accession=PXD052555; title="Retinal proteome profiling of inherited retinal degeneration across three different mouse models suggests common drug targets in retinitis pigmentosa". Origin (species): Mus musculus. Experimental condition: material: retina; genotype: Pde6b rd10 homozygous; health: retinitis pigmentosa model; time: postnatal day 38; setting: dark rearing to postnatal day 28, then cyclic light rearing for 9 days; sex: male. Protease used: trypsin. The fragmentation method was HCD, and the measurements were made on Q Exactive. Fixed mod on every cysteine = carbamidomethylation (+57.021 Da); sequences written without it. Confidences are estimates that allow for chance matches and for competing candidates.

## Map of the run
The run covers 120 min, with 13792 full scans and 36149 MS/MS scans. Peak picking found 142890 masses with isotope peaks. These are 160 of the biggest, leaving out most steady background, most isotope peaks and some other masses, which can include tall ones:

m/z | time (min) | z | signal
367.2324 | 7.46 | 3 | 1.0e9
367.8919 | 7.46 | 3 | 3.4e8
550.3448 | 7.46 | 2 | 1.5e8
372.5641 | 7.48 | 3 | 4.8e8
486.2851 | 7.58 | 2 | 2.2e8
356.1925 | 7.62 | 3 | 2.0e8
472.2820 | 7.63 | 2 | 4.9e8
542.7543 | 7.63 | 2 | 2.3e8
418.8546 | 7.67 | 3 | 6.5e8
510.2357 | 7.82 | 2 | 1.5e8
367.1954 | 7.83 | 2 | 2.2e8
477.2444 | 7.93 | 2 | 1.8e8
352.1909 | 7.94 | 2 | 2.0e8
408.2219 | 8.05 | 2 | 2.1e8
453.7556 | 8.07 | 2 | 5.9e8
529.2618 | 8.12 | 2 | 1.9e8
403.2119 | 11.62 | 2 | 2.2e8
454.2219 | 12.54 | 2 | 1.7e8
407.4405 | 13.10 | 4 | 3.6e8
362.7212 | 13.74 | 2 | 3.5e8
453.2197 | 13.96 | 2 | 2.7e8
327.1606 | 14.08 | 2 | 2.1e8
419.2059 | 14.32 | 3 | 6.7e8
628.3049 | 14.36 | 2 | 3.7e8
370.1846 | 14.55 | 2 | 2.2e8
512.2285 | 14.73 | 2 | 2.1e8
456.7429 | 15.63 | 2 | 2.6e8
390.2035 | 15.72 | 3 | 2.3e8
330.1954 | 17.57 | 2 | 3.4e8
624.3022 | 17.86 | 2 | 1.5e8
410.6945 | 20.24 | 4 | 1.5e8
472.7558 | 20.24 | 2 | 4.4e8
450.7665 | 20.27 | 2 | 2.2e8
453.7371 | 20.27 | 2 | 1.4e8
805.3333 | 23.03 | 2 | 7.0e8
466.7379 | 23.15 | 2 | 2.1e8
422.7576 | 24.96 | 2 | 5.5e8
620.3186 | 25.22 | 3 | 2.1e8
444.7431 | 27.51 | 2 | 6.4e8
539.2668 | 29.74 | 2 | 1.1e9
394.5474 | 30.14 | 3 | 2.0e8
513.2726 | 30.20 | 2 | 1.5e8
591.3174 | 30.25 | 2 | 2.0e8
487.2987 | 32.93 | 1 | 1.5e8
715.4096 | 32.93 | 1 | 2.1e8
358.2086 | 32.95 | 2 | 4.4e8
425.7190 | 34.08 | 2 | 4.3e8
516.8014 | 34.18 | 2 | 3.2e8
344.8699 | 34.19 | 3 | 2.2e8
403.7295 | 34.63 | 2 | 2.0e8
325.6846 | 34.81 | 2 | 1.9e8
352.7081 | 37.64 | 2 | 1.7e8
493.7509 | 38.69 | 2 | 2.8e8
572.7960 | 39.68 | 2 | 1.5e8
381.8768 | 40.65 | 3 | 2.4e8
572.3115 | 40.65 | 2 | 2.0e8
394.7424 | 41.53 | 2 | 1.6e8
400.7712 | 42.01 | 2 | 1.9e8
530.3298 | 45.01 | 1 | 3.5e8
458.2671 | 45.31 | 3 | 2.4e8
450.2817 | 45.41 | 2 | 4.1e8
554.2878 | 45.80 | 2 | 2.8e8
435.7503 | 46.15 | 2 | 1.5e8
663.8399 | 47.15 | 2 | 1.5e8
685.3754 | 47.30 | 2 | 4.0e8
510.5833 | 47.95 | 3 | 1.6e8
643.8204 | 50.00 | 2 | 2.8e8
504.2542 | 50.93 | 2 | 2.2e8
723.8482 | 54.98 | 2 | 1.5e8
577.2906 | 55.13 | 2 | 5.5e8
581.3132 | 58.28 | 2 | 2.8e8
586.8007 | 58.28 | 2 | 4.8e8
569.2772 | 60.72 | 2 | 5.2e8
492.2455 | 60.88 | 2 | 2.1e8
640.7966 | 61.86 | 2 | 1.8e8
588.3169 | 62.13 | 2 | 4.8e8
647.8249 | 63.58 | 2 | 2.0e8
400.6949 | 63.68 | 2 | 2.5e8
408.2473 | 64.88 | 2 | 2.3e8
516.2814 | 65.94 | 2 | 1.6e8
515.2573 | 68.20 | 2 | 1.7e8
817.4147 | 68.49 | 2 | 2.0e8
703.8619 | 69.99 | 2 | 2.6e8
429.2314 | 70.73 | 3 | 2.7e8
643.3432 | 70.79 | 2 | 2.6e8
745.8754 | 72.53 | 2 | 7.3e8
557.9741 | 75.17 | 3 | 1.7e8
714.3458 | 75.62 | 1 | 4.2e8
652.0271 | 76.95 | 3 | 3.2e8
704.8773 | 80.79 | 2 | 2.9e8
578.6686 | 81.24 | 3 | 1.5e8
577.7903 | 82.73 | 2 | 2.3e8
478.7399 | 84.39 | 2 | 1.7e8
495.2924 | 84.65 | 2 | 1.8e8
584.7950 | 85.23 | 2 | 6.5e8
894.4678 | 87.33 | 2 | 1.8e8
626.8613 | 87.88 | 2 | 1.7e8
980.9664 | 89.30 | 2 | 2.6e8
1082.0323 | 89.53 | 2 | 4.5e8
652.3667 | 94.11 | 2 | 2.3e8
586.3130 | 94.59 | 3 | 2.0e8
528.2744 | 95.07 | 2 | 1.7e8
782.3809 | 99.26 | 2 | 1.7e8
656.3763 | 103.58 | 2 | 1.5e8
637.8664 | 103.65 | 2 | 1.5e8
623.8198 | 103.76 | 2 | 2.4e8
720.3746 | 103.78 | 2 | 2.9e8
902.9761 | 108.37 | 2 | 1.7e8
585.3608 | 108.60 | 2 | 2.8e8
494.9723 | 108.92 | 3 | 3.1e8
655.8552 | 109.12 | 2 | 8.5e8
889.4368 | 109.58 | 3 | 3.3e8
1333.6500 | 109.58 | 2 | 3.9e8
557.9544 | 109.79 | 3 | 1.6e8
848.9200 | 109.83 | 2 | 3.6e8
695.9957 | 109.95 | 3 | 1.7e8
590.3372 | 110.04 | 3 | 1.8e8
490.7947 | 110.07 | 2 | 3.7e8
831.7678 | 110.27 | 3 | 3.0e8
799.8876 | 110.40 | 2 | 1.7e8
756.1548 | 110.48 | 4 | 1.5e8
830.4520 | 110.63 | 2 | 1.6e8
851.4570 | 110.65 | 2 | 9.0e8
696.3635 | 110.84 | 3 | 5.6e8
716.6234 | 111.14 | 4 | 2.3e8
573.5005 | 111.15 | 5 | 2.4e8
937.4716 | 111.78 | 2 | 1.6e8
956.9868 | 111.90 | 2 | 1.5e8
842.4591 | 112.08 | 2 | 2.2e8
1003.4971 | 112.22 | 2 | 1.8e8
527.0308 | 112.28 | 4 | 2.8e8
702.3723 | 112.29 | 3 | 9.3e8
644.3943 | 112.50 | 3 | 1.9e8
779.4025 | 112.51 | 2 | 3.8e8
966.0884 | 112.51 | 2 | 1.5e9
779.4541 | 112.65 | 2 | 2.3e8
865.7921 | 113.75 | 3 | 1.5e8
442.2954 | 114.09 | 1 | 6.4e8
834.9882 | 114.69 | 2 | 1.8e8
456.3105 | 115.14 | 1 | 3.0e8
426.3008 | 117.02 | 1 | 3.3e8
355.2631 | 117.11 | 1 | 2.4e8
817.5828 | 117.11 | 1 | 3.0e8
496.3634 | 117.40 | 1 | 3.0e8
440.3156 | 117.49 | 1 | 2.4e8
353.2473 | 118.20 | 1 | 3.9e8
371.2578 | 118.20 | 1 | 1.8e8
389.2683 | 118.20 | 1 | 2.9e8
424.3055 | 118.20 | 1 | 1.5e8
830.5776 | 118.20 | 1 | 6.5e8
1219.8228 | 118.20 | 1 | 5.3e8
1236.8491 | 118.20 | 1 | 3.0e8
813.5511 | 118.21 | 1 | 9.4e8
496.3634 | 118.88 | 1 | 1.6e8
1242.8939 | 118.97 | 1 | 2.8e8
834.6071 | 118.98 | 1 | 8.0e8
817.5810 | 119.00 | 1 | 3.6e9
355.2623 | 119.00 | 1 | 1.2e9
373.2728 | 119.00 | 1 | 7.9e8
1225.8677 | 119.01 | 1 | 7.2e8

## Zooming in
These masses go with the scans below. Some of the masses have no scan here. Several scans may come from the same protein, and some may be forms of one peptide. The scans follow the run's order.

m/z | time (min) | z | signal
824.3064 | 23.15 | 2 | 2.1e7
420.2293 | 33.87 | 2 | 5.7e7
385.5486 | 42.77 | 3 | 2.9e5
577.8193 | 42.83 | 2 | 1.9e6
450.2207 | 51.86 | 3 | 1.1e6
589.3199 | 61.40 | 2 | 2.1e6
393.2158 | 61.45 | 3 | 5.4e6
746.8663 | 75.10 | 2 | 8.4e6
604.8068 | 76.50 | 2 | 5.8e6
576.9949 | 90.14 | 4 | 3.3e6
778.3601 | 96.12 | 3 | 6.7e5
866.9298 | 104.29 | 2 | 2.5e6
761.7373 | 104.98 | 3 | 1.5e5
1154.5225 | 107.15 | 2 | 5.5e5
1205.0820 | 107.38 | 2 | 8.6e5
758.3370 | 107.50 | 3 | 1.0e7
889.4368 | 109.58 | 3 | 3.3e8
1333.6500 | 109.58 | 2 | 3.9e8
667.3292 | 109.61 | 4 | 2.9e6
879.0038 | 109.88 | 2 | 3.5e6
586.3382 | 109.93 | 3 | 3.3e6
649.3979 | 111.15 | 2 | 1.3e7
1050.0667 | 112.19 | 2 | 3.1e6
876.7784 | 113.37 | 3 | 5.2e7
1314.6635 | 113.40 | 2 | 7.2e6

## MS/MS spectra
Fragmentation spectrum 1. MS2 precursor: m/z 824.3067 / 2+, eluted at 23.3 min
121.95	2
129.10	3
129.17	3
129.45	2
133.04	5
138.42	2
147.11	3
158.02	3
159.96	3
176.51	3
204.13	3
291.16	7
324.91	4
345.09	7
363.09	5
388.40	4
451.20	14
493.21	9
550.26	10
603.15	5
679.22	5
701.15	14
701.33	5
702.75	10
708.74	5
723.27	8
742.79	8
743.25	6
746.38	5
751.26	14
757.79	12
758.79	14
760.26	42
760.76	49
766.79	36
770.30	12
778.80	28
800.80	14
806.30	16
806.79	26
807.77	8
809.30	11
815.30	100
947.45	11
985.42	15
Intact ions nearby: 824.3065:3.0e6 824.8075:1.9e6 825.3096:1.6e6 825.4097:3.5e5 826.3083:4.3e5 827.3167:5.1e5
Assignments: y1 +K 147.11 | y2 +G 204.13 | y3 +S 291.16 | y4 +C 451.20 | y5 +V 550.26 | y7 +PV 746.38 | y10 +SGG 947.45 | y14++ 723.27 | y15++ +S 766.79 | b3 +DSC 363.09 | b6 +QGD(+37.95) 701.15 | y1-H2O 129.10 | y15-H2O++ 757.79 | b3-H2O 345.09 | p-H2O++ 815.30 | imm(C(cam)) 133.04
Rank 1: DSCQGDSGGPVVCSGK + a calcium ion in place of two protons (+37.947 Da) (site open)
Probability: 0.90

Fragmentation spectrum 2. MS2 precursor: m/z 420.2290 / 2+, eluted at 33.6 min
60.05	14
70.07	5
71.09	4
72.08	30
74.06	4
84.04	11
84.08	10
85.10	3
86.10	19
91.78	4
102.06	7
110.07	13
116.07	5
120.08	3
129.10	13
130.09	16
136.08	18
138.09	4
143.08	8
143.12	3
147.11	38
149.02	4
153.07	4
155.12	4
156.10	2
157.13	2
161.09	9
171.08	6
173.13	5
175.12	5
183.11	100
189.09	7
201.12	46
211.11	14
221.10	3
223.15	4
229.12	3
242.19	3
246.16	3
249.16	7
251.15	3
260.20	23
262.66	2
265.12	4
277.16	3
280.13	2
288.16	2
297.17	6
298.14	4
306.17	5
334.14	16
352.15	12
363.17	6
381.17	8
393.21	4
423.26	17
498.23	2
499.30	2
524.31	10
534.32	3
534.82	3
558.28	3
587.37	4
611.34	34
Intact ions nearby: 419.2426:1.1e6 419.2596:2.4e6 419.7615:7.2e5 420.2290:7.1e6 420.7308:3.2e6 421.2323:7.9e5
Assignments: y1 +K 147.11 | y2 +I 260.20 | y3 +Y 423.26 | y4 +T 524.31 | y4++ 262.66 | y5 +S 611.34 | y5++ 306.17 | b2 +EV 229.12 | y1-H2O 129.10 | y1-NH3 130.09 | y2-H2O 242.19 | y5-H2O++ 297.17 | b2-H2O 211.11 | b3-H2O 298.14 | a1 102.06 | a2 201.12 | ST-CO internal 161.09 | ST-H2O internal 171.08 | ST internal 189.09 | YI-CO internal 249.16 | TY internal 265.12 | YI internal 277.16 | STY-H2O internal 334.14 | STY internal 352.15 | imm(S) 60.05 | imm(V) 72.08 | imm(T) 74.06 | imm(E-H2O) 84.04 | imm(K-NH3) 84.08 | imm(L/I) 86.10 | imm(Y) 136.08
Rank 1: EVSTYIK
Probability: 0.80

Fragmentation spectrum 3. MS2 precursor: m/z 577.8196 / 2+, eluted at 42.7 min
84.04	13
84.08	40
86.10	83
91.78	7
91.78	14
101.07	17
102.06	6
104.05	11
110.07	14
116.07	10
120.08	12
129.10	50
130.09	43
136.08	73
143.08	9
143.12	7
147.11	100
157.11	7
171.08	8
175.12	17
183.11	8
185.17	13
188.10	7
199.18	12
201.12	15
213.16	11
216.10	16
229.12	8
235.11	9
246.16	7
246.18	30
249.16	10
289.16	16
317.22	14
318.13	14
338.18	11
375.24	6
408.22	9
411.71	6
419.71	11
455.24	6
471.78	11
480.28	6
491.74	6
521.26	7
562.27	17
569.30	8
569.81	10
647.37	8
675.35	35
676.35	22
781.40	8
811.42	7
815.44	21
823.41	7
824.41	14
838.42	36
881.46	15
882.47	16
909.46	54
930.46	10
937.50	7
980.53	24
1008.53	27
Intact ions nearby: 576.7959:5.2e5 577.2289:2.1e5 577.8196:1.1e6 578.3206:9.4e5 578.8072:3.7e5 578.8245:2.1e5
Assignments: y1 +K 147.11 | y2 +V 246.18 | y3 +A 317.22 | y4 +Y 480.28 | b4 562.27 | b5 +L 675.35 | b5++ 338.18 | b6 +Y 838.42 | b6++ 419.71 | b7 +A 909.46 | b7++ 455.24 | b8 +V 1008.53 | y1-H2O 129.10 | y1-NH3 130.09 | a5 647.37 | a7 881.46 | a8 980.53 | p-NH3++ 569.30 | YA internal 235.11 | imm(Q-NH3) 84.04 | imm(K-NH3) 84.08 | imm(L/I) 86.10 | imm(Q) 101.07 | imm(Y) 136.08 | p-NH3++ iso1 569.81 | a7 iso1 882.47
Rank 1: RQNYLYAVK
Probability: 0.99

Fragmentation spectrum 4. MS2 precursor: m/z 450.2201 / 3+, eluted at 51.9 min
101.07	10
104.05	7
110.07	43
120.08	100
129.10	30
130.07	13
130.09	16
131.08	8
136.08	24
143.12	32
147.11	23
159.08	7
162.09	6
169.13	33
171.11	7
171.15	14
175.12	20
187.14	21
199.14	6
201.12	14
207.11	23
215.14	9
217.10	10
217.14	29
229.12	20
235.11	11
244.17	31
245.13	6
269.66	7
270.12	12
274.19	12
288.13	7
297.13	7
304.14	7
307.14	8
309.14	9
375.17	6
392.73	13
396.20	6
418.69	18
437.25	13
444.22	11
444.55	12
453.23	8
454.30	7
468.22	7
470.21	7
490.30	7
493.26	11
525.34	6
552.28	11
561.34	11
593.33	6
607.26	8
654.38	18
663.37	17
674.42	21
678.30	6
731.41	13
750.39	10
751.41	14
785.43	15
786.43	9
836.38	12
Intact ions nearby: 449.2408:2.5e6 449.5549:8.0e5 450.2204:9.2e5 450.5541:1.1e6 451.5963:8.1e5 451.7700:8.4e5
Assignments: y1 +K 147.11 | y3 +CY 470.21 | y4 +H 607.26 | y4++ 304.14 | y5 +A 678.30 | y6++ +A 375.17 | y7 +S 836.38 | y7++ 418.69 | y8++ +V 468.22 | y1-H2O 129.10 | y1-NH3 130.09 | b2-H2O 297.13 | b3-H2O 396.20 | a1 101.07 | p-H2O+++ 444.22 | imm(H) 110.07 | imm(Y) 136.08 | p-H2O+++ iso1 444.55
Rank 1: QWVVSAAHCYK
Probability: 0.99

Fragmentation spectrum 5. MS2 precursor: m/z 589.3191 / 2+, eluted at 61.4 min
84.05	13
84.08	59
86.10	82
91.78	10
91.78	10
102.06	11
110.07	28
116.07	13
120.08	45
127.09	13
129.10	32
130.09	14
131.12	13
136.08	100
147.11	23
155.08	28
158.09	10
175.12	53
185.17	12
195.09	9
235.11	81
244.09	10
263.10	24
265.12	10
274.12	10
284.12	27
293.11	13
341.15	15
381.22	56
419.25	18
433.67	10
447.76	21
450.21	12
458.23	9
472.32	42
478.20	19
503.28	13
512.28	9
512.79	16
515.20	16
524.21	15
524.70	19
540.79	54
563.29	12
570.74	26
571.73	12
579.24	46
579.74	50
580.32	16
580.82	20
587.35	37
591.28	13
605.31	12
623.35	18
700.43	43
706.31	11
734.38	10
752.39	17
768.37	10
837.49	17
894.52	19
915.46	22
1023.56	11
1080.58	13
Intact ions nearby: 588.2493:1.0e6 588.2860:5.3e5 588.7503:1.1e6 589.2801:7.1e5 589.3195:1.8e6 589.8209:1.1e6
Assignments: y1 +R 175.12 | y4 +ALL 472.32 | y5 +D 587.35 | y6 +L 700.43 | y7 +H 837.49 | y7++ 419.25 | y8 +G 894.52 | y8++ 447.76 | y9 +E 1023.56 | y9++ 512.28 | y10 +G 1080.58 | y10++ 540.79 | b2 +PG 155.08 | b3 +E 284.12 | b4 +G 341.15 | b5 +H 478.20 | b6 +L 591.28 | b7 +D 706.31 | y1-NH3 158.09 | y9-H2O++ 503.28 | a2 127.09 | a5 450.21 | p-H2O++ 580.32 | GH internal 195.09 | GEG internal 244.09 | imm(E-H2O) 84.05 | imm(L/I) 86.10 | imm(E) 102.06 | imm(H) 110.07 | p-H2O++ iso1 580.82
Rank 1: PGEGHLDALLR
Probability: 0.99

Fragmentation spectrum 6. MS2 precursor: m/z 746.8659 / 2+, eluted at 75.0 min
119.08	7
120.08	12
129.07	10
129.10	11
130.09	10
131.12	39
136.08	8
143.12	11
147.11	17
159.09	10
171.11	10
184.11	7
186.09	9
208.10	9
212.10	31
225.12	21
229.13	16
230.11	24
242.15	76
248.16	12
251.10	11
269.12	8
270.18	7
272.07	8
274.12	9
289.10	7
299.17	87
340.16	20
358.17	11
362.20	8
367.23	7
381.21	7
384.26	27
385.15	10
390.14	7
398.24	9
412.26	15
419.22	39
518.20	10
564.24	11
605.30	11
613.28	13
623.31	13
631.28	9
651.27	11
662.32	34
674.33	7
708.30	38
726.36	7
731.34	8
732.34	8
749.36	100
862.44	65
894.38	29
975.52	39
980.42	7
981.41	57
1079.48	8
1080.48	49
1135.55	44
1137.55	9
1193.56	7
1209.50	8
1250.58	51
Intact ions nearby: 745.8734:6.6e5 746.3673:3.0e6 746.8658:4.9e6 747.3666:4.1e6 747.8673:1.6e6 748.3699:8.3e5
Assignments: y1 +K 147.11 | y2 +T 248.16 | y3 +N 362.20 | y4 +G 419.22 | y5 +W 605.30 | y6 +G 662.32 | y7 +S 749.36 | y8 +I 862.44 | y9 +L 975.52 | y10 +C 1135.55 | b2 +AG 129.07 | b3 +T 230.11 | b4 +Q 358.17 | b5 +C 518.20 | b6 +L 631.28 | y1-H2O 129.10 | y1-NH3 130.09 | y7-H2O 731.34 | y7-NH3 732.34 | y11-H2O++ 623.31 | y12-NH3++ 674.33 | b3-H2O 212.10 | b4-H2O 340.16 | b6-H2O 613.28 | b7-H2O 726.36 | CL internal 274.12 | QC internal 289.10 | TQC internal 390.14 | imm(W) 159.09
Rank 1: AGTQCLISGWGNTK
Probability: 0.99

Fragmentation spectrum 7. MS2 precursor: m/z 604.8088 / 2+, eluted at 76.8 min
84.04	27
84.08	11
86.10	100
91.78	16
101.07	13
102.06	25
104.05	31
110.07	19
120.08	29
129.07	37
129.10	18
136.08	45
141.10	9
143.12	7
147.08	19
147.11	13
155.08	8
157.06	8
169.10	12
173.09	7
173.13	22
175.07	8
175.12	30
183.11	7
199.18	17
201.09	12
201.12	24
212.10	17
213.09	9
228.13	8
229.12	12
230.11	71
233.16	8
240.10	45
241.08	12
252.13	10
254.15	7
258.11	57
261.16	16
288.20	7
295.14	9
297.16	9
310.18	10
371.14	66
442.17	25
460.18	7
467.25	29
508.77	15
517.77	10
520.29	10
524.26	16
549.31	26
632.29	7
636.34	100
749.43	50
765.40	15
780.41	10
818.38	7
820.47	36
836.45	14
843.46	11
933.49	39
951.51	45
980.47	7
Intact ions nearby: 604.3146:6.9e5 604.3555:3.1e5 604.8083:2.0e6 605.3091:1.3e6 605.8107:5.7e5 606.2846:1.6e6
Assignments: y1 +R 175.12 | y2 +I 288.20 | y5 +GGF 549.31 | y6 +S 636.34 | y7 +I 749.43 | y8 +A 820.47 | y9 +M 951.51 | b2 +EQ 258.11 | b4 +MA 460.18 | y9-H2O 933.49 | y9-H2O++ 467.25 | b2-H2O 240.10 | b2-NH3 241.08 | b3-H2O 371.14 | b4-H2O 442.17 | a1 102.06 | a2 230.11 | IS-CO internal 173.13 | IS-H2O internal 183.11 | IS internal 201.12 | FI-CO internal 233.16 | FI internal 261.16 | imm(E-H2O) 84.04 | imm(L/I) 86.10 | imm(Q) 101.07 | imm(M) 104.05 | imm(F) 120.08
Rank 1: EQMAISGGFIR
Probability: 0.99

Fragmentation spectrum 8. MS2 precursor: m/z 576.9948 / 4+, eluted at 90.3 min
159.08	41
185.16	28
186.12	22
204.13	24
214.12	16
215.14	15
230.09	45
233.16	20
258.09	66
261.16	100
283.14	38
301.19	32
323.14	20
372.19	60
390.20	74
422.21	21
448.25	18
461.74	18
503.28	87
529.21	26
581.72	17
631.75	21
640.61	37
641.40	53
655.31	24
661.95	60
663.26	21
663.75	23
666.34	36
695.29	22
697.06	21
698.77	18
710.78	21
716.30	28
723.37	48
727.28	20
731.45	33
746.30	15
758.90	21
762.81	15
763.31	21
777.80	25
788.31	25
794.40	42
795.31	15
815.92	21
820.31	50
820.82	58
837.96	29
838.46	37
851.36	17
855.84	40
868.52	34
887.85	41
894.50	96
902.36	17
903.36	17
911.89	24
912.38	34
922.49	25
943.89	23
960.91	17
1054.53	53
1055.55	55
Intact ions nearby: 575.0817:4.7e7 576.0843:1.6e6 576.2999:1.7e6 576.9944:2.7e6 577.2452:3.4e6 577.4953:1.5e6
Assignments: none made
Rank 1: no reliable match

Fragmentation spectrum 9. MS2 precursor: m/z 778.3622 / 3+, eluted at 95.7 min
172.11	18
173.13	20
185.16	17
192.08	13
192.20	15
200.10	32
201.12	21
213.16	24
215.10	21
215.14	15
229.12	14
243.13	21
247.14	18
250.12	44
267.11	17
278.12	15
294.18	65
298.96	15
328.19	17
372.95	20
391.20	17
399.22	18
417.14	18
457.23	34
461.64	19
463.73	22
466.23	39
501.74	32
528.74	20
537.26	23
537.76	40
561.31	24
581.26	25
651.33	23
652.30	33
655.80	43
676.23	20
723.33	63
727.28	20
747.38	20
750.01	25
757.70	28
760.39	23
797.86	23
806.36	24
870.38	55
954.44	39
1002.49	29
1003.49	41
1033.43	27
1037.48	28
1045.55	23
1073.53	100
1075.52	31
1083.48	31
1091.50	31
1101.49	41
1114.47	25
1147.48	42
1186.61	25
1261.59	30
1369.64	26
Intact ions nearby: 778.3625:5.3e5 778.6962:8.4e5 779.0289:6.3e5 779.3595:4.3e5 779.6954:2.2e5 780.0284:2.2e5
Assignments: y2 +FK 294.18 | y4 +GD 466.23 | y5 +D 581.26 | y6 +A 652.30 | y7 +A 723.33 | y8 +M(+15.99) 870.38 | y9 +Y 1033.43 | y10 +N 1147.48 | b8 1002.49 | b8++ 501.74 | b9 +A 1073.53 | b9++ 537.26 | b10 +I 1186.61 | y3-H2O 391.20 | y10-CH4SO 1083.48 | b9-NH3++ 528.74 | b17-NH3++ 954.44
Rank 1: FPNRLNMEAINYM(+15.99)AADGDFK
Probability: 0.99

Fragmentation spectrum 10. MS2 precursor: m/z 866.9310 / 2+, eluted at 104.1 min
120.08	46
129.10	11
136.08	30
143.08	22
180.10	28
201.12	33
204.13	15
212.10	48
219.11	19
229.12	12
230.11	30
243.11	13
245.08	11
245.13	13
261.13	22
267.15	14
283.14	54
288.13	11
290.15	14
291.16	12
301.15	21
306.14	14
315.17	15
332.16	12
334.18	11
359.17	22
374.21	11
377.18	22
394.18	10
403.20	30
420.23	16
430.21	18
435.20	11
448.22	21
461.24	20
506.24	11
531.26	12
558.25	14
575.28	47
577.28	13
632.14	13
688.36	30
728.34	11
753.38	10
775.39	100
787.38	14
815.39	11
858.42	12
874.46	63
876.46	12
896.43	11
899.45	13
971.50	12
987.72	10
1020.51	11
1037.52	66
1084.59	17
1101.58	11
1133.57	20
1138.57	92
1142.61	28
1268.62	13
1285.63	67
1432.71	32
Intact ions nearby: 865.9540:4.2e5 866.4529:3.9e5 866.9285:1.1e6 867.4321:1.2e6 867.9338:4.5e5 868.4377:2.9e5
Assignments: y2 +GK 204.13 | y4 +QE 461.24 | y5 +N 575.28 | y6 +L 688.36 | y7 +S 775.39 | y8 +V 874.46 | y9 +Y 1037.52 | y10 +T 1138.57 | y11 +F 1285.63 | y12 +F 1432.71 | b2 +AA 143.08 | b3 +S 230.11 | b4 +A 301.15 | b5 +F 448.22 | y1-H2O 129.10 | y3-H2O 315.17 | y5-NH3 558.25 | y9-NH3 1020.51 | y11-NH3 1268.62 | y14-NH3++ 787.38 | b3-H2O 212.10 | b4-H2O 283.14 | b5-H2O 430.21 | b6-H2O 577.28 | a5 420.23 | p-NH3++ 858.42 | SL internal 201.12 | AF internal 219.11 | NQ internal 243.11 | SAF-H2O internal 288.13 | SAF internal 306.14 | ASAF internal 377.18 | imm(F) 120.08 | imm(Y) 136.08
Rank 1: AASAFFTYVSLNQEGK
Probability: 0.99

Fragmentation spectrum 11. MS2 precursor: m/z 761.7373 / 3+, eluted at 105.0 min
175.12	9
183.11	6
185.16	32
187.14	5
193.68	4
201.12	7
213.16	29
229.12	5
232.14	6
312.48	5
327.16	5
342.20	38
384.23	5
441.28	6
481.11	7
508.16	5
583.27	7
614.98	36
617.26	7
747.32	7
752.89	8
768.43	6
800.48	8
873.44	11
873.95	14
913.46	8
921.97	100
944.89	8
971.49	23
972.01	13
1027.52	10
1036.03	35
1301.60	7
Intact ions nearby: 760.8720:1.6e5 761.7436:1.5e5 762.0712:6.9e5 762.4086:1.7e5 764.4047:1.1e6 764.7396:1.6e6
Assignments: y1 +R 175.12 | y2 +G 232.14 | y6 747.32 | y14++ 873.44 | y15++ +P 921.97 | y16++ +V 971.49 | y17++ +E 1036.03 | b2 +VL 213.16 | b3 +E 342.20 | b4 +V 441.28 | y15-NH3++ 913.46 | y17-NH3++ 1027.52 | a2 185.16 | EV-CO internal 201.12 | EV internal 229.12 | y14++ iso1 873.95
Rank 1: VLEVPPIVYLRQEQEEEGR
Probability: 0.90

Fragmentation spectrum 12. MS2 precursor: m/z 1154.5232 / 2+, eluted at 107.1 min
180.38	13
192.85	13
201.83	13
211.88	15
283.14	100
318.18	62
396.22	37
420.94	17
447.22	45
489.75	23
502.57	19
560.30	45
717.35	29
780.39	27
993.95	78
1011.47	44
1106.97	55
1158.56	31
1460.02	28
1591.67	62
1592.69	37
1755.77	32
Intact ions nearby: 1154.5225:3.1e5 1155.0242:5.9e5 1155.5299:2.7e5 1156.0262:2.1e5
Assignments: none made
Rank 1: none found

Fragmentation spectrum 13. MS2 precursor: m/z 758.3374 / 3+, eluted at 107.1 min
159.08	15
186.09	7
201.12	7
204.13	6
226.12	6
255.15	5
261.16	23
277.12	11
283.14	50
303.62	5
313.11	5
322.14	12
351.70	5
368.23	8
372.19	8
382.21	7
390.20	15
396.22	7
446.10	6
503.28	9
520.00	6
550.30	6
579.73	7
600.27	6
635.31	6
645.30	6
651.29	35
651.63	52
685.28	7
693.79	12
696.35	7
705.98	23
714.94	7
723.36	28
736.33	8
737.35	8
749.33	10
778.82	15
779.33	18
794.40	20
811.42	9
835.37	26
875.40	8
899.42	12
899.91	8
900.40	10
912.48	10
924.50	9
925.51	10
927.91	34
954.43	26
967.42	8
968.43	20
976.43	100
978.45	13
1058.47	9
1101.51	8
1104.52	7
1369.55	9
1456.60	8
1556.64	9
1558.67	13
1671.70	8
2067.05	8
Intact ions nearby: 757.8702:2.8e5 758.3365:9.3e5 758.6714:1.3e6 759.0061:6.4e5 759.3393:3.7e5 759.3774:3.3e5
Assignments: none made
Rank 1: unassigned

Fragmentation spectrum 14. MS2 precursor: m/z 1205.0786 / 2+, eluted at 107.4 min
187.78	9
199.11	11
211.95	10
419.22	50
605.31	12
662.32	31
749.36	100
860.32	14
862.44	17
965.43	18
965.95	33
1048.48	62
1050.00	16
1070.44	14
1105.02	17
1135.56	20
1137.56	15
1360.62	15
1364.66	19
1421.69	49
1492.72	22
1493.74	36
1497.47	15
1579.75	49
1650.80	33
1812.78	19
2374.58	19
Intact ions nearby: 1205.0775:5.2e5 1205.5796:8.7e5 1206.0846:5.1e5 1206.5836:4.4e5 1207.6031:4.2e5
Against scan 6, this peptide measures about 916.43 Da heavier. Shared peaks include scan 6's y4, y5, y6, y7, y8 and y10.
Assignments: y4 419.22 | y5 +W 605.31 | y6 +G 662.32 | y7 +S 749.36 | y8 +I 862.44 | y10 +CL 1135.56 | y12 +TQ 1364.66 | y13 +G 1421.69 | y14 +A 1492.72 | y15 +S 1579.75 | y16 +A 1650.80 | y20++ 1048.48 | y21++ +L 1105.02 | PT internal 199.11
Rank 1: ISLPTSCASAGTQCLISGWGNTK
Probability: 0.99

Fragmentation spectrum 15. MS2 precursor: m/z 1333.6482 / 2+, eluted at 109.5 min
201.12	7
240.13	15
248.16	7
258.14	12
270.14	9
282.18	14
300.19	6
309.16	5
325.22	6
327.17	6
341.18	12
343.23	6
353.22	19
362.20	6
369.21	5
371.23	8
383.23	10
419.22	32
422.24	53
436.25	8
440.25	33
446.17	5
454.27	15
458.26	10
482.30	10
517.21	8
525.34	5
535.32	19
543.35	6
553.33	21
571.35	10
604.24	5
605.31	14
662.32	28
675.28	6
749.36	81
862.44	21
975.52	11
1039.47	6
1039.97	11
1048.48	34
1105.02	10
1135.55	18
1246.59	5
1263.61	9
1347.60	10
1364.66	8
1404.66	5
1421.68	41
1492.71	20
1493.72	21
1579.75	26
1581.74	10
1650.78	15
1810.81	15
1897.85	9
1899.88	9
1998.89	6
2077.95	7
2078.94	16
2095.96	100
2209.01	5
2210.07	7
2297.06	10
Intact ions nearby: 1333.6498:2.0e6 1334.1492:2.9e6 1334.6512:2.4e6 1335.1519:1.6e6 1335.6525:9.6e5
Relative to scan 14, this peptide measures about 257.14 Da heavier. Recurring here: that scan's y10, y12, y13, y14, y15, y16, y20++ and y21++.
Assignments: y2 +TK 248.16 | y3 +N 362.20 | y4 +G 419.22 | y5 +W 605.31 | y6 +G 662.32 | y7 +S 749.36 | y8 +I 862.44 | y9 +L 975.52 | y10 +C 1135.55 | y11 +Q 1263.61 | y12 +T 1364.66 | y13 +G 1421.68 | y14 +A 1492.71 | y15 +S 1579.75 | y16 +A 1650.78 | y17 +C 1810.81 | y18 +S 1897.85 | y19 +T 1998.89 | y20 +P 2095.96 | y20++ 1048.48 | y21 +L 2209.01 | y21++ 1105.02 | b3 +VAS 258.14 | b4 +I 371.23 | b5 +S 458.26 | b6 +L 571.35 | y11-NH3 1246.59 | y13-NH3 1404.66 | y20-H2O 2077.95 | y20-NH3 2078.94 | y20-H2O++ 1039.47 | y20-NH3++ 1039.97 | b3-H2O 240.13 | b4-H2O 353.22 | b5-H2O 440.25 | b6-H2O 553.33 | a4 343.23 | a6 543.35 | SI internal 201.12 | PTSC internal 446.17 | PTSCA internal 517.21 | PTSCAS internal 604.24 | y14 iso1 1493.72
Rank 1: VASISLPTSCASAGTQCLISGWGNTK
Probability: 0.99

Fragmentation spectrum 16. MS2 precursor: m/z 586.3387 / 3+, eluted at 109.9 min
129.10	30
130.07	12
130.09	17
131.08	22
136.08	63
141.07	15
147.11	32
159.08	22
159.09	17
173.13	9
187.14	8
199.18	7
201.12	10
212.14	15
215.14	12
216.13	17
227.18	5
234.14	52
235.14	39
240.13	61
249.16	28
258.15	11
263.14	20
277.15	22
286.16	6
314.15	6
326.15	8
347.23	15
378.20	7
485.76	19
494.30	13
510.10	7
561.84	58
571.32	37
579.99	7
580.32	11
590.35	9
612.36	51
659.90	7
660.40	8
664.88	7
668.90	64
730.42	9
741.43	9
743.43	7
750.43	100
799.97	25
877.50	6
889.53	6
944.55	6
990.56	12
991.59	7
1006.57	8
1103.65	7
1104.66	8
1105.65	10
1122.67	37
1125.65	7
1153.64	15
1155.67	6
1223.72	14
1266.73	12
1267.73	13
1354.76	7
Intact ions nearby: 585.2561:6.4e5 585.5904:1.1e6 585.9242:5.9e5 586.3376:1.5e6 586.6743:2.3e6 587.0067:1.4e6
Assignments: y1 +K 147.11 | y2 +S 234.14 | y3 +L 347.23 | y4 +F 494.30 | y9 1122.67 | y9++ 561.84 | y10 +T 1223.72 | y10++ 612.36 | y11++ +L 668.90 | y12++ +Y 750.43 | y13++ +V 799.97 | b2 +GT 159.08 | b3 +V 258.15 | y1-H2O 129.10 | y1-NH3 130.09 | y2-H2O 216.13 | y9-H2O 1104.66 | y9-NH3 1105.65 | y11-H2O++ 659.90 | y12-H2O++ 741.43 | b2-H2O 141.07 | b3-H2O 240.13 | a2 131.08 | TV-CO internal 173.13 | LT-CO internal 187.14 | TV internal 201.12 | LT internal 215.14 | VY-CO internal 235.14 | YL-CO internal 249.16 | VY internal 263.14 | YL internal 277.15 | YLT internal 378.20 | imm(Y) 136.08 | y11-H2O++ iso1 660.40
Rank 1: GTVYLTPYRVIFLSK
Probability: 0.99

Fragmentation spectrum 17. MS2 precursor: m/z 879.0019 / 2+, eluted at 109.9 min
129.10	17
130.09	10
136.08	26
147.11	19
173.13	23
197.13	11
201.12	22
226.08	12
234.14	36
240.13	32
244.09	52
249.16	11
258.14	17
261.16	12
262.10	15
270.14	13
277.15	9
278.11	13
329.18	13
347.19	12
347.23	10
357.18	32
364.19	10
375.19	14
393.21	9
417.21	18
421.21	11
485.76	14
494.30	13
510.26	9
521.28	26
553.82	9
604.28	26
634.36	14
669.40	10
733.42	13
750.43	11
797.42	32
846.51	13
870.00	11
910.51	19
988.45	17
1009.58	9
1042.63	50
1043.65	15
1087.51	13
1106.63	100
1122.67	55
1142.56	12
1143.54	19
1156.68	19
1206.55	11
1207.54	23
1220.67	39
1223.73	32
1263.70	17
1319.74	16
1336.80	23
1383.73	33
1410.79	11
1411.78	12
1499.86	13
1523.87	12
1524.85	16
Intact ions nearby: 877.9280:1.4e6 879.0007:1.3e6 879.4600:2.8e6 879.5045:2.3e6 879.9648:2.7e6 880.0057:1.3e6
Same neutral mass as scan 16, in a different charge state and at about the same time. Shared peaks include that scan's b3, y1, y2, y3, y4, y9, y10 and y12++.
Assignments: y1 +K 147.11 | y2 +S 234.14 | y3 +L 347.23 | y4 +F 494.30 | y9 1122.67 | y10 +T 1223.73 | y11 +L 1336.80 | y12 +Y 1499.86 | y12++ 750.43 | b3 +GTV 258.14 | b4 +Y 421.21 | b11 1263.70 | b12 +F 1410.79 | b13 +L 1523.87 | y1-H2O 129.10 | y1-NH3 130.09 | b3-H2O 240.13 | a4 393.21 | p-H2O++ 870.00 | TVY internal 364.19 | imm(Y) 136.08 | b12 iso1 1411.78
Rank 1: GTVYLTPYRVIFLSK
Probability: 0.99
Apparently also in the isolation window: SSSIYNPVIYIM(+15.99)LNK [z=2] - y2 261.16 | b3 262.10 | b4 375.19 | y4 521.28 | y6 797.42 | y7 910.51 | y8 1009.58 | y9 1106.63 | y10 1220.67 | y11 1383.73

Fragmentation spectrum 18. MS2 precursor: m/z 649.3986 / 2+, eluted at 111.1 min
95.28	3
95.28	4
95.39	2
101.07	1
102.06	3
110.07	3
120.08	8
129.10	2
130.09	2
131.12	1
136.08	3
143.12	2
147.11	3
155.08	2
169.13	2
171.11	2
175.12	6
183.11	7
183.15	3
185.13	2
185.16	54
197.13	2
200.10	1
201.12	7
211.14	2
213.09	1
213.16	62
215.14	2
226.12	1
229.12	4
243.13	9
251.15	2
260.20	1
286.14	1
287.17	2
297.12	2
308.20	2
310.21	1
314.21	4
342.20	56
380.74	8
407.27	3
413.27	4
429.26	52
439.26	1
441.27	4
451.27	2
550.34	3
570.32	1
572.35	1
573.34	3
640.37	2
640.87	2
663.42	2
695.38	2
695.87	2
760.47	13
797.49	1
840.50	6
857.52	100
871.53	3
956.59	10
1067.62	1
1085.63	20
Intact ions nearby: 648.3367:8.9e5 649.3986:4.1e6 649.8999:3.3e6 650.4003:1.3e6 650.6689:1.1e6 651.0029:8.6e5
Compared with scan 11, the neutral mass is about 985.41 Da lighter. The peaks in common include that scan's b2, b3, b4 and y1. Shifted by that mass, divided by the ion's charge: scan 11's y14++ to 380.74 (y6++ here), y15++ to 429.26 (y7++ here).
Assignments: y1 +R 175.12 | y3 +YL 451.27 | y4 +V 550.34 | y5 +I 663.42 | y6 +P 760.47 | y6++ 380.74 | y7 +P 857.52 | y7++ 429.26 | y8 +V 956.59 | y9 +E 1085.63 | b2 +VL 213.16 | b3 +E 342.20 | b4 +V 441.27 | y7-NH3 840.50 | y9-H2O 1067.62 | a2 185.16 | a3 314.21 | a4 413.27 | VP-CO internal 169.13 | PI-CO internal 183.15 | VP internal 197.13 | EV-CO internal 201.12 | PI internal 211.14 | LE-CO internal 215.14 | EV internal 229.12 | LE internal 243.13 | PPI internal 308.20 | PIV internal 310.21 | VPPI internal 407.27 | LEVP internal 439.26 | PPIVY internal 570.32 | imm(E) 102.06 | imm(Y) 136.08
Rank 1: VLEVPPIVYLR
Probability: 0.99

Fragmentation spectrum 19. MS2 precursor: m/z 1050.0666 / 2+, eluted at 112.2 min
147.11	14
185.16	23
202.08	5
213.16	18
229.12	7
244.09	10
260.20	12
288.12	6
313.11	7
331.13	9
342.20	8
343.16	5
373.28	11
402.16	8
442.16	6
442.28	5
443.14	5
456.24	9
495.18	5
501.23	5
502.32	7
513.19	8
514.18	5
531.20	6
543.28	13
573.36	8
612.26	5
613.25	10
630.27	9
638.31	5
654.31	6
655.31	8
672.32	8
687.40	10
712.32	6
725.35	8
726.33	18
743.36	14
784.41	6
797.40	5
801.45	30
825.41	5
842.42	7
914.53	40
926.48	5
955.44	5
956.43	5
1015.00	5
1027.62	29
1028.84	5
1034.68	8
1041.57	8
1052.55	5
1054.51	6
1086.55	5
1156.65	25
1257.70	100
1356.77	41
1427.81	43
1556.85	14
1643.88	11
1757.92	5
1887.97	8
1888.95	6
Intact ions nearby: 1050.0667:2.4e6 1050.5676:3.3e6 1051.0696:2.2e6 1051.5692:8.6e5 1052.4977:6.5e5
Assignments: y1 +K 147.11 | y2 +L 260.20 | y3 +L 373.28 | y4 +E 502.32 | y5 +A 573.36 | y6 +N 687.40 | y7 +N 801.45 | y8 +L 914.53 | y9 +I 1027.62 | y10 +E 1156.65 | y11 +T 1257.70 | y12 +V 1356.77 | y13 +A 1427.81 | y14 +E 1556.85 | y15 +S 1643.88 | y16 +N 1757.92 | b2 +IV 213.16 | b3 +E 342.20 | b4 +N 456.24 | b5 +S 543.28 | b6 +E 672.32 | b7 +A 743.36 | b8 +V 842.42 | y7-NH3 784.41 | b6-H2O 654.31 | b7-H2O 725.35 | b7-NH3 726.33 | b8-NH3 825.41 | b10-H2O 1054.51 | a2 185.16 | NS internal 202.08 | VE internal 229.12 | EN internal 244.09 | SEA internal 288.12 | ENS-H2O internal 313.11 | ENS internal 331.13 | VEN internal 343.16 | NSEA internal 402.16
Rank 1: IVENSEAVTEILNNAELLK
Probability: 0.99

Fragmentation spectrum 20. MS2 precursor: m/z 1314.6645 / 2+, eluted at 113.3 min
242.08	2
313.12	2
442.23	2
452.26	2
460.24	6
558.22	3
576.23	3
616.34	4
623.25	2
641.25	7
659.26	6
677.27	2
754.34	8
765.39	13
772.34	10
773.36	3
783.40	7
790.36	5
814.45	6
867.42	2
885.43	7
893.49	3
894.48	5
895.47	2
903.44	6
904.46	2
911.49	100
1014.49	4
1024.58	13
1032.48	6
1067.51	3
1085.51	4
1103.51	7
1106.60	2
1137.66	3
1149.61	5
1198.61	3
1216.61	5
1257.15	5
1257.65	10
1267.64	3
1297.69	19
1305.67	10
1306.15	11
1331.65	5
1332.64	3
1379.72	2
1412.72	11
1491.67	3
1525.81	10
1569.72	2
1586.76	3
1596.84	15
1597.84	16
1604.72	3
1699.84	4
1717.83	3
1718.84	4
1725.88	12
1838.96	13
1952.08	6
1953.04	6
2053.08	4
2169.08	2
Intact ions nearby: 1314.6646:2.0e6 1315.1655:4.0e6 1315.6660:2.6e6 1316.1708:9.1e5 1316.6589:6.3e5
Assignments: y4 460.24 | y5 +R 616.34 | y7 +PT 814.45 | y8 +P 911.49 | y9 +L 1024.58 | y10 +I 1137.66 | y11 +C 1297.69 | y12 +D 1412.72 | y13 +L 1525.81 | y14 +A 1596.84 | y15 +E 1725.88 | y16 +L 1838.96 | y17 +L 1952.08 | y18 +T 2053.08 | y21++ +SGT 1149.61 | y24++ +GSA 1257.15 | b7 576.23 | b8 +T 677.27 | b9 +L 790.36 | b10 +L 903.44 | b11 +E 1032.48 | b12 +A 1103.51 | b13 +L 1216.61 | b14 +D 1331.65 | b15 +C 1491.67 | b16 +I 1604.72 | b17 +L 1717.83 | b21 2169.08 | y4-H2O 442.23 | y8-H2O 893.49 | y8-NH3 894.48 | b3-H2O 242.08 | b4-H2O 313.12 | b7-H2O 558.22 | b8-H2O 659.26 | b9-H2O 772.34 | b10-H2O 885.43 | b11-H2O 1014.49 | b12-H2O 1085.51 | b13-H2O 1198.61 | b16-H2O 1586.76 | b17-H2O 1699.84 | p-H2O++ 1305.67 | p-NH3++ 1306.15 | PPTR internal 452.26 | y24++ iso1 1257.65 | y14 iso1 1597.84 | b17 iso1 1718.84
Rank 1: DGSASGTTLLEALDCILPPTRPTDK
Probability: 0.99

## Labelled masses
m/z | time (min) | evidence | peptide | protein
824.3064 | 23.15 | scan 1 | DSCQGDSGGPVVCSGK with a calcium ion in place of two protons (+37.947 Da); the site is not settled | PRSS1 of Bos taurus, a contaminant
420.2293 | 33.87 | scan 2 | EVSTYIK (uncertain) | Eef1a1, if the peptide is right
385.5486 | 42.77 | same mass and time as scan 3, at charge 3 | RQNYLYAVK | Ndufc2
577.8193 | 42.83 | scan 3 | RQNYLYAVK | Ndufc2
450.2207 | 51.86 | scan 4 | QWVVSAAHCYK | PRSS1 of Bos taurus (or a close relative), a contaminant
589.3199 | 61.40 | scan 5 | PGEGHLDALLR | Npepps
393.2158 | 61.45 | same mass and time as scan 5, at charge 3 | PGEGHLDALLR | Npepps
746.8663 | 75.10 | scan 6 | AGTQCLISGWGNTK | PRSS1 of Bos taurus, a contaminant
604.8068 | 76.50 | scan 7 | EQMAISGGFIR | Snap25
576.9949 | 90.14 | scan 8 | unlabelled | -
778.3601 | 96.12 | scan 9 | FPNRLNMEAINYM(+15.99)AADGDFK | Lgals1
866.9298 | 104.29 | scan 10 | AASAFFTYVSLNQEGK | Acot7
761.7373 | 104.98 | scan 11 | VLEVPPIVYLRQEQEEEGR | Acot7
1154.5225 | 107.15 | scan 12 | unlabelled | -
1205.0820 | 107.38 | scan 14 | ISLPTSCASAGTQCLISGWGNTK | PRSS1 of Bos taurus, a contaminant
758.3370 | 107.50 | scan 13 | unlabelled | -
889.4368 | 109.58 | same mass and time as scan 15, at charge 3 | VASISLPTSCASAGTQCLISGWGNTK | PRSS1 of Bos taurus, a contaminant
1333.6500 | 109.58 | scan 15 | VASISLPTSCASAGTQCLISGWGNTK | PRSS1 of Bos taurus, a contaminant
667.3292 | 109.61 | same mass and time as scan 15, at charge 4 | VASISLPTSCASAGTQCLISGWGNTK | PRSS1 of Bos taurus, a contaminant
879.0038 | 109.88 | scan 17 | GTVYLTPYRVIFLSK | Wbp2
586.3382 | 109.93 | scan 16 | GTVYLTPYRVIFLSK | Wbp2
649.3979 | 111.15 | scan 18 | VLEVPPIVYLR | Acot7
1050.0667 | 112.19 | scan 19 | IVENSEAVTEILNNAELLK | Psmd5
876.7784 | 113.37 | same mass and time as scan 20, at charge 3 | DGSASGTTLLEALDCILPPTRPTDK | Eef1a1
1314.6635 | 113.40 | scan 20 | DGSASGTTLLEALDCILPPTRPTDK | Eef1a1

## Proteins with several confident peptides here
- Scans 1, 4, 6, 14 and 15: 5 peptides of Serine protease 1 (PRSS1, P00760, Bos taurus), a common contaminant. These scans cover residues 56-66, 123-148 and 194-209 of its 246 residues. 1 of the peptides could also come from a close relative.
- Scans 10, 11 and 18: 3 peptides of Cytosolic acyl coenzyme A thioester hydrolase (Acot7, Q91V12). These scans cover residues 174-192 and 326-341 of its 381 residues.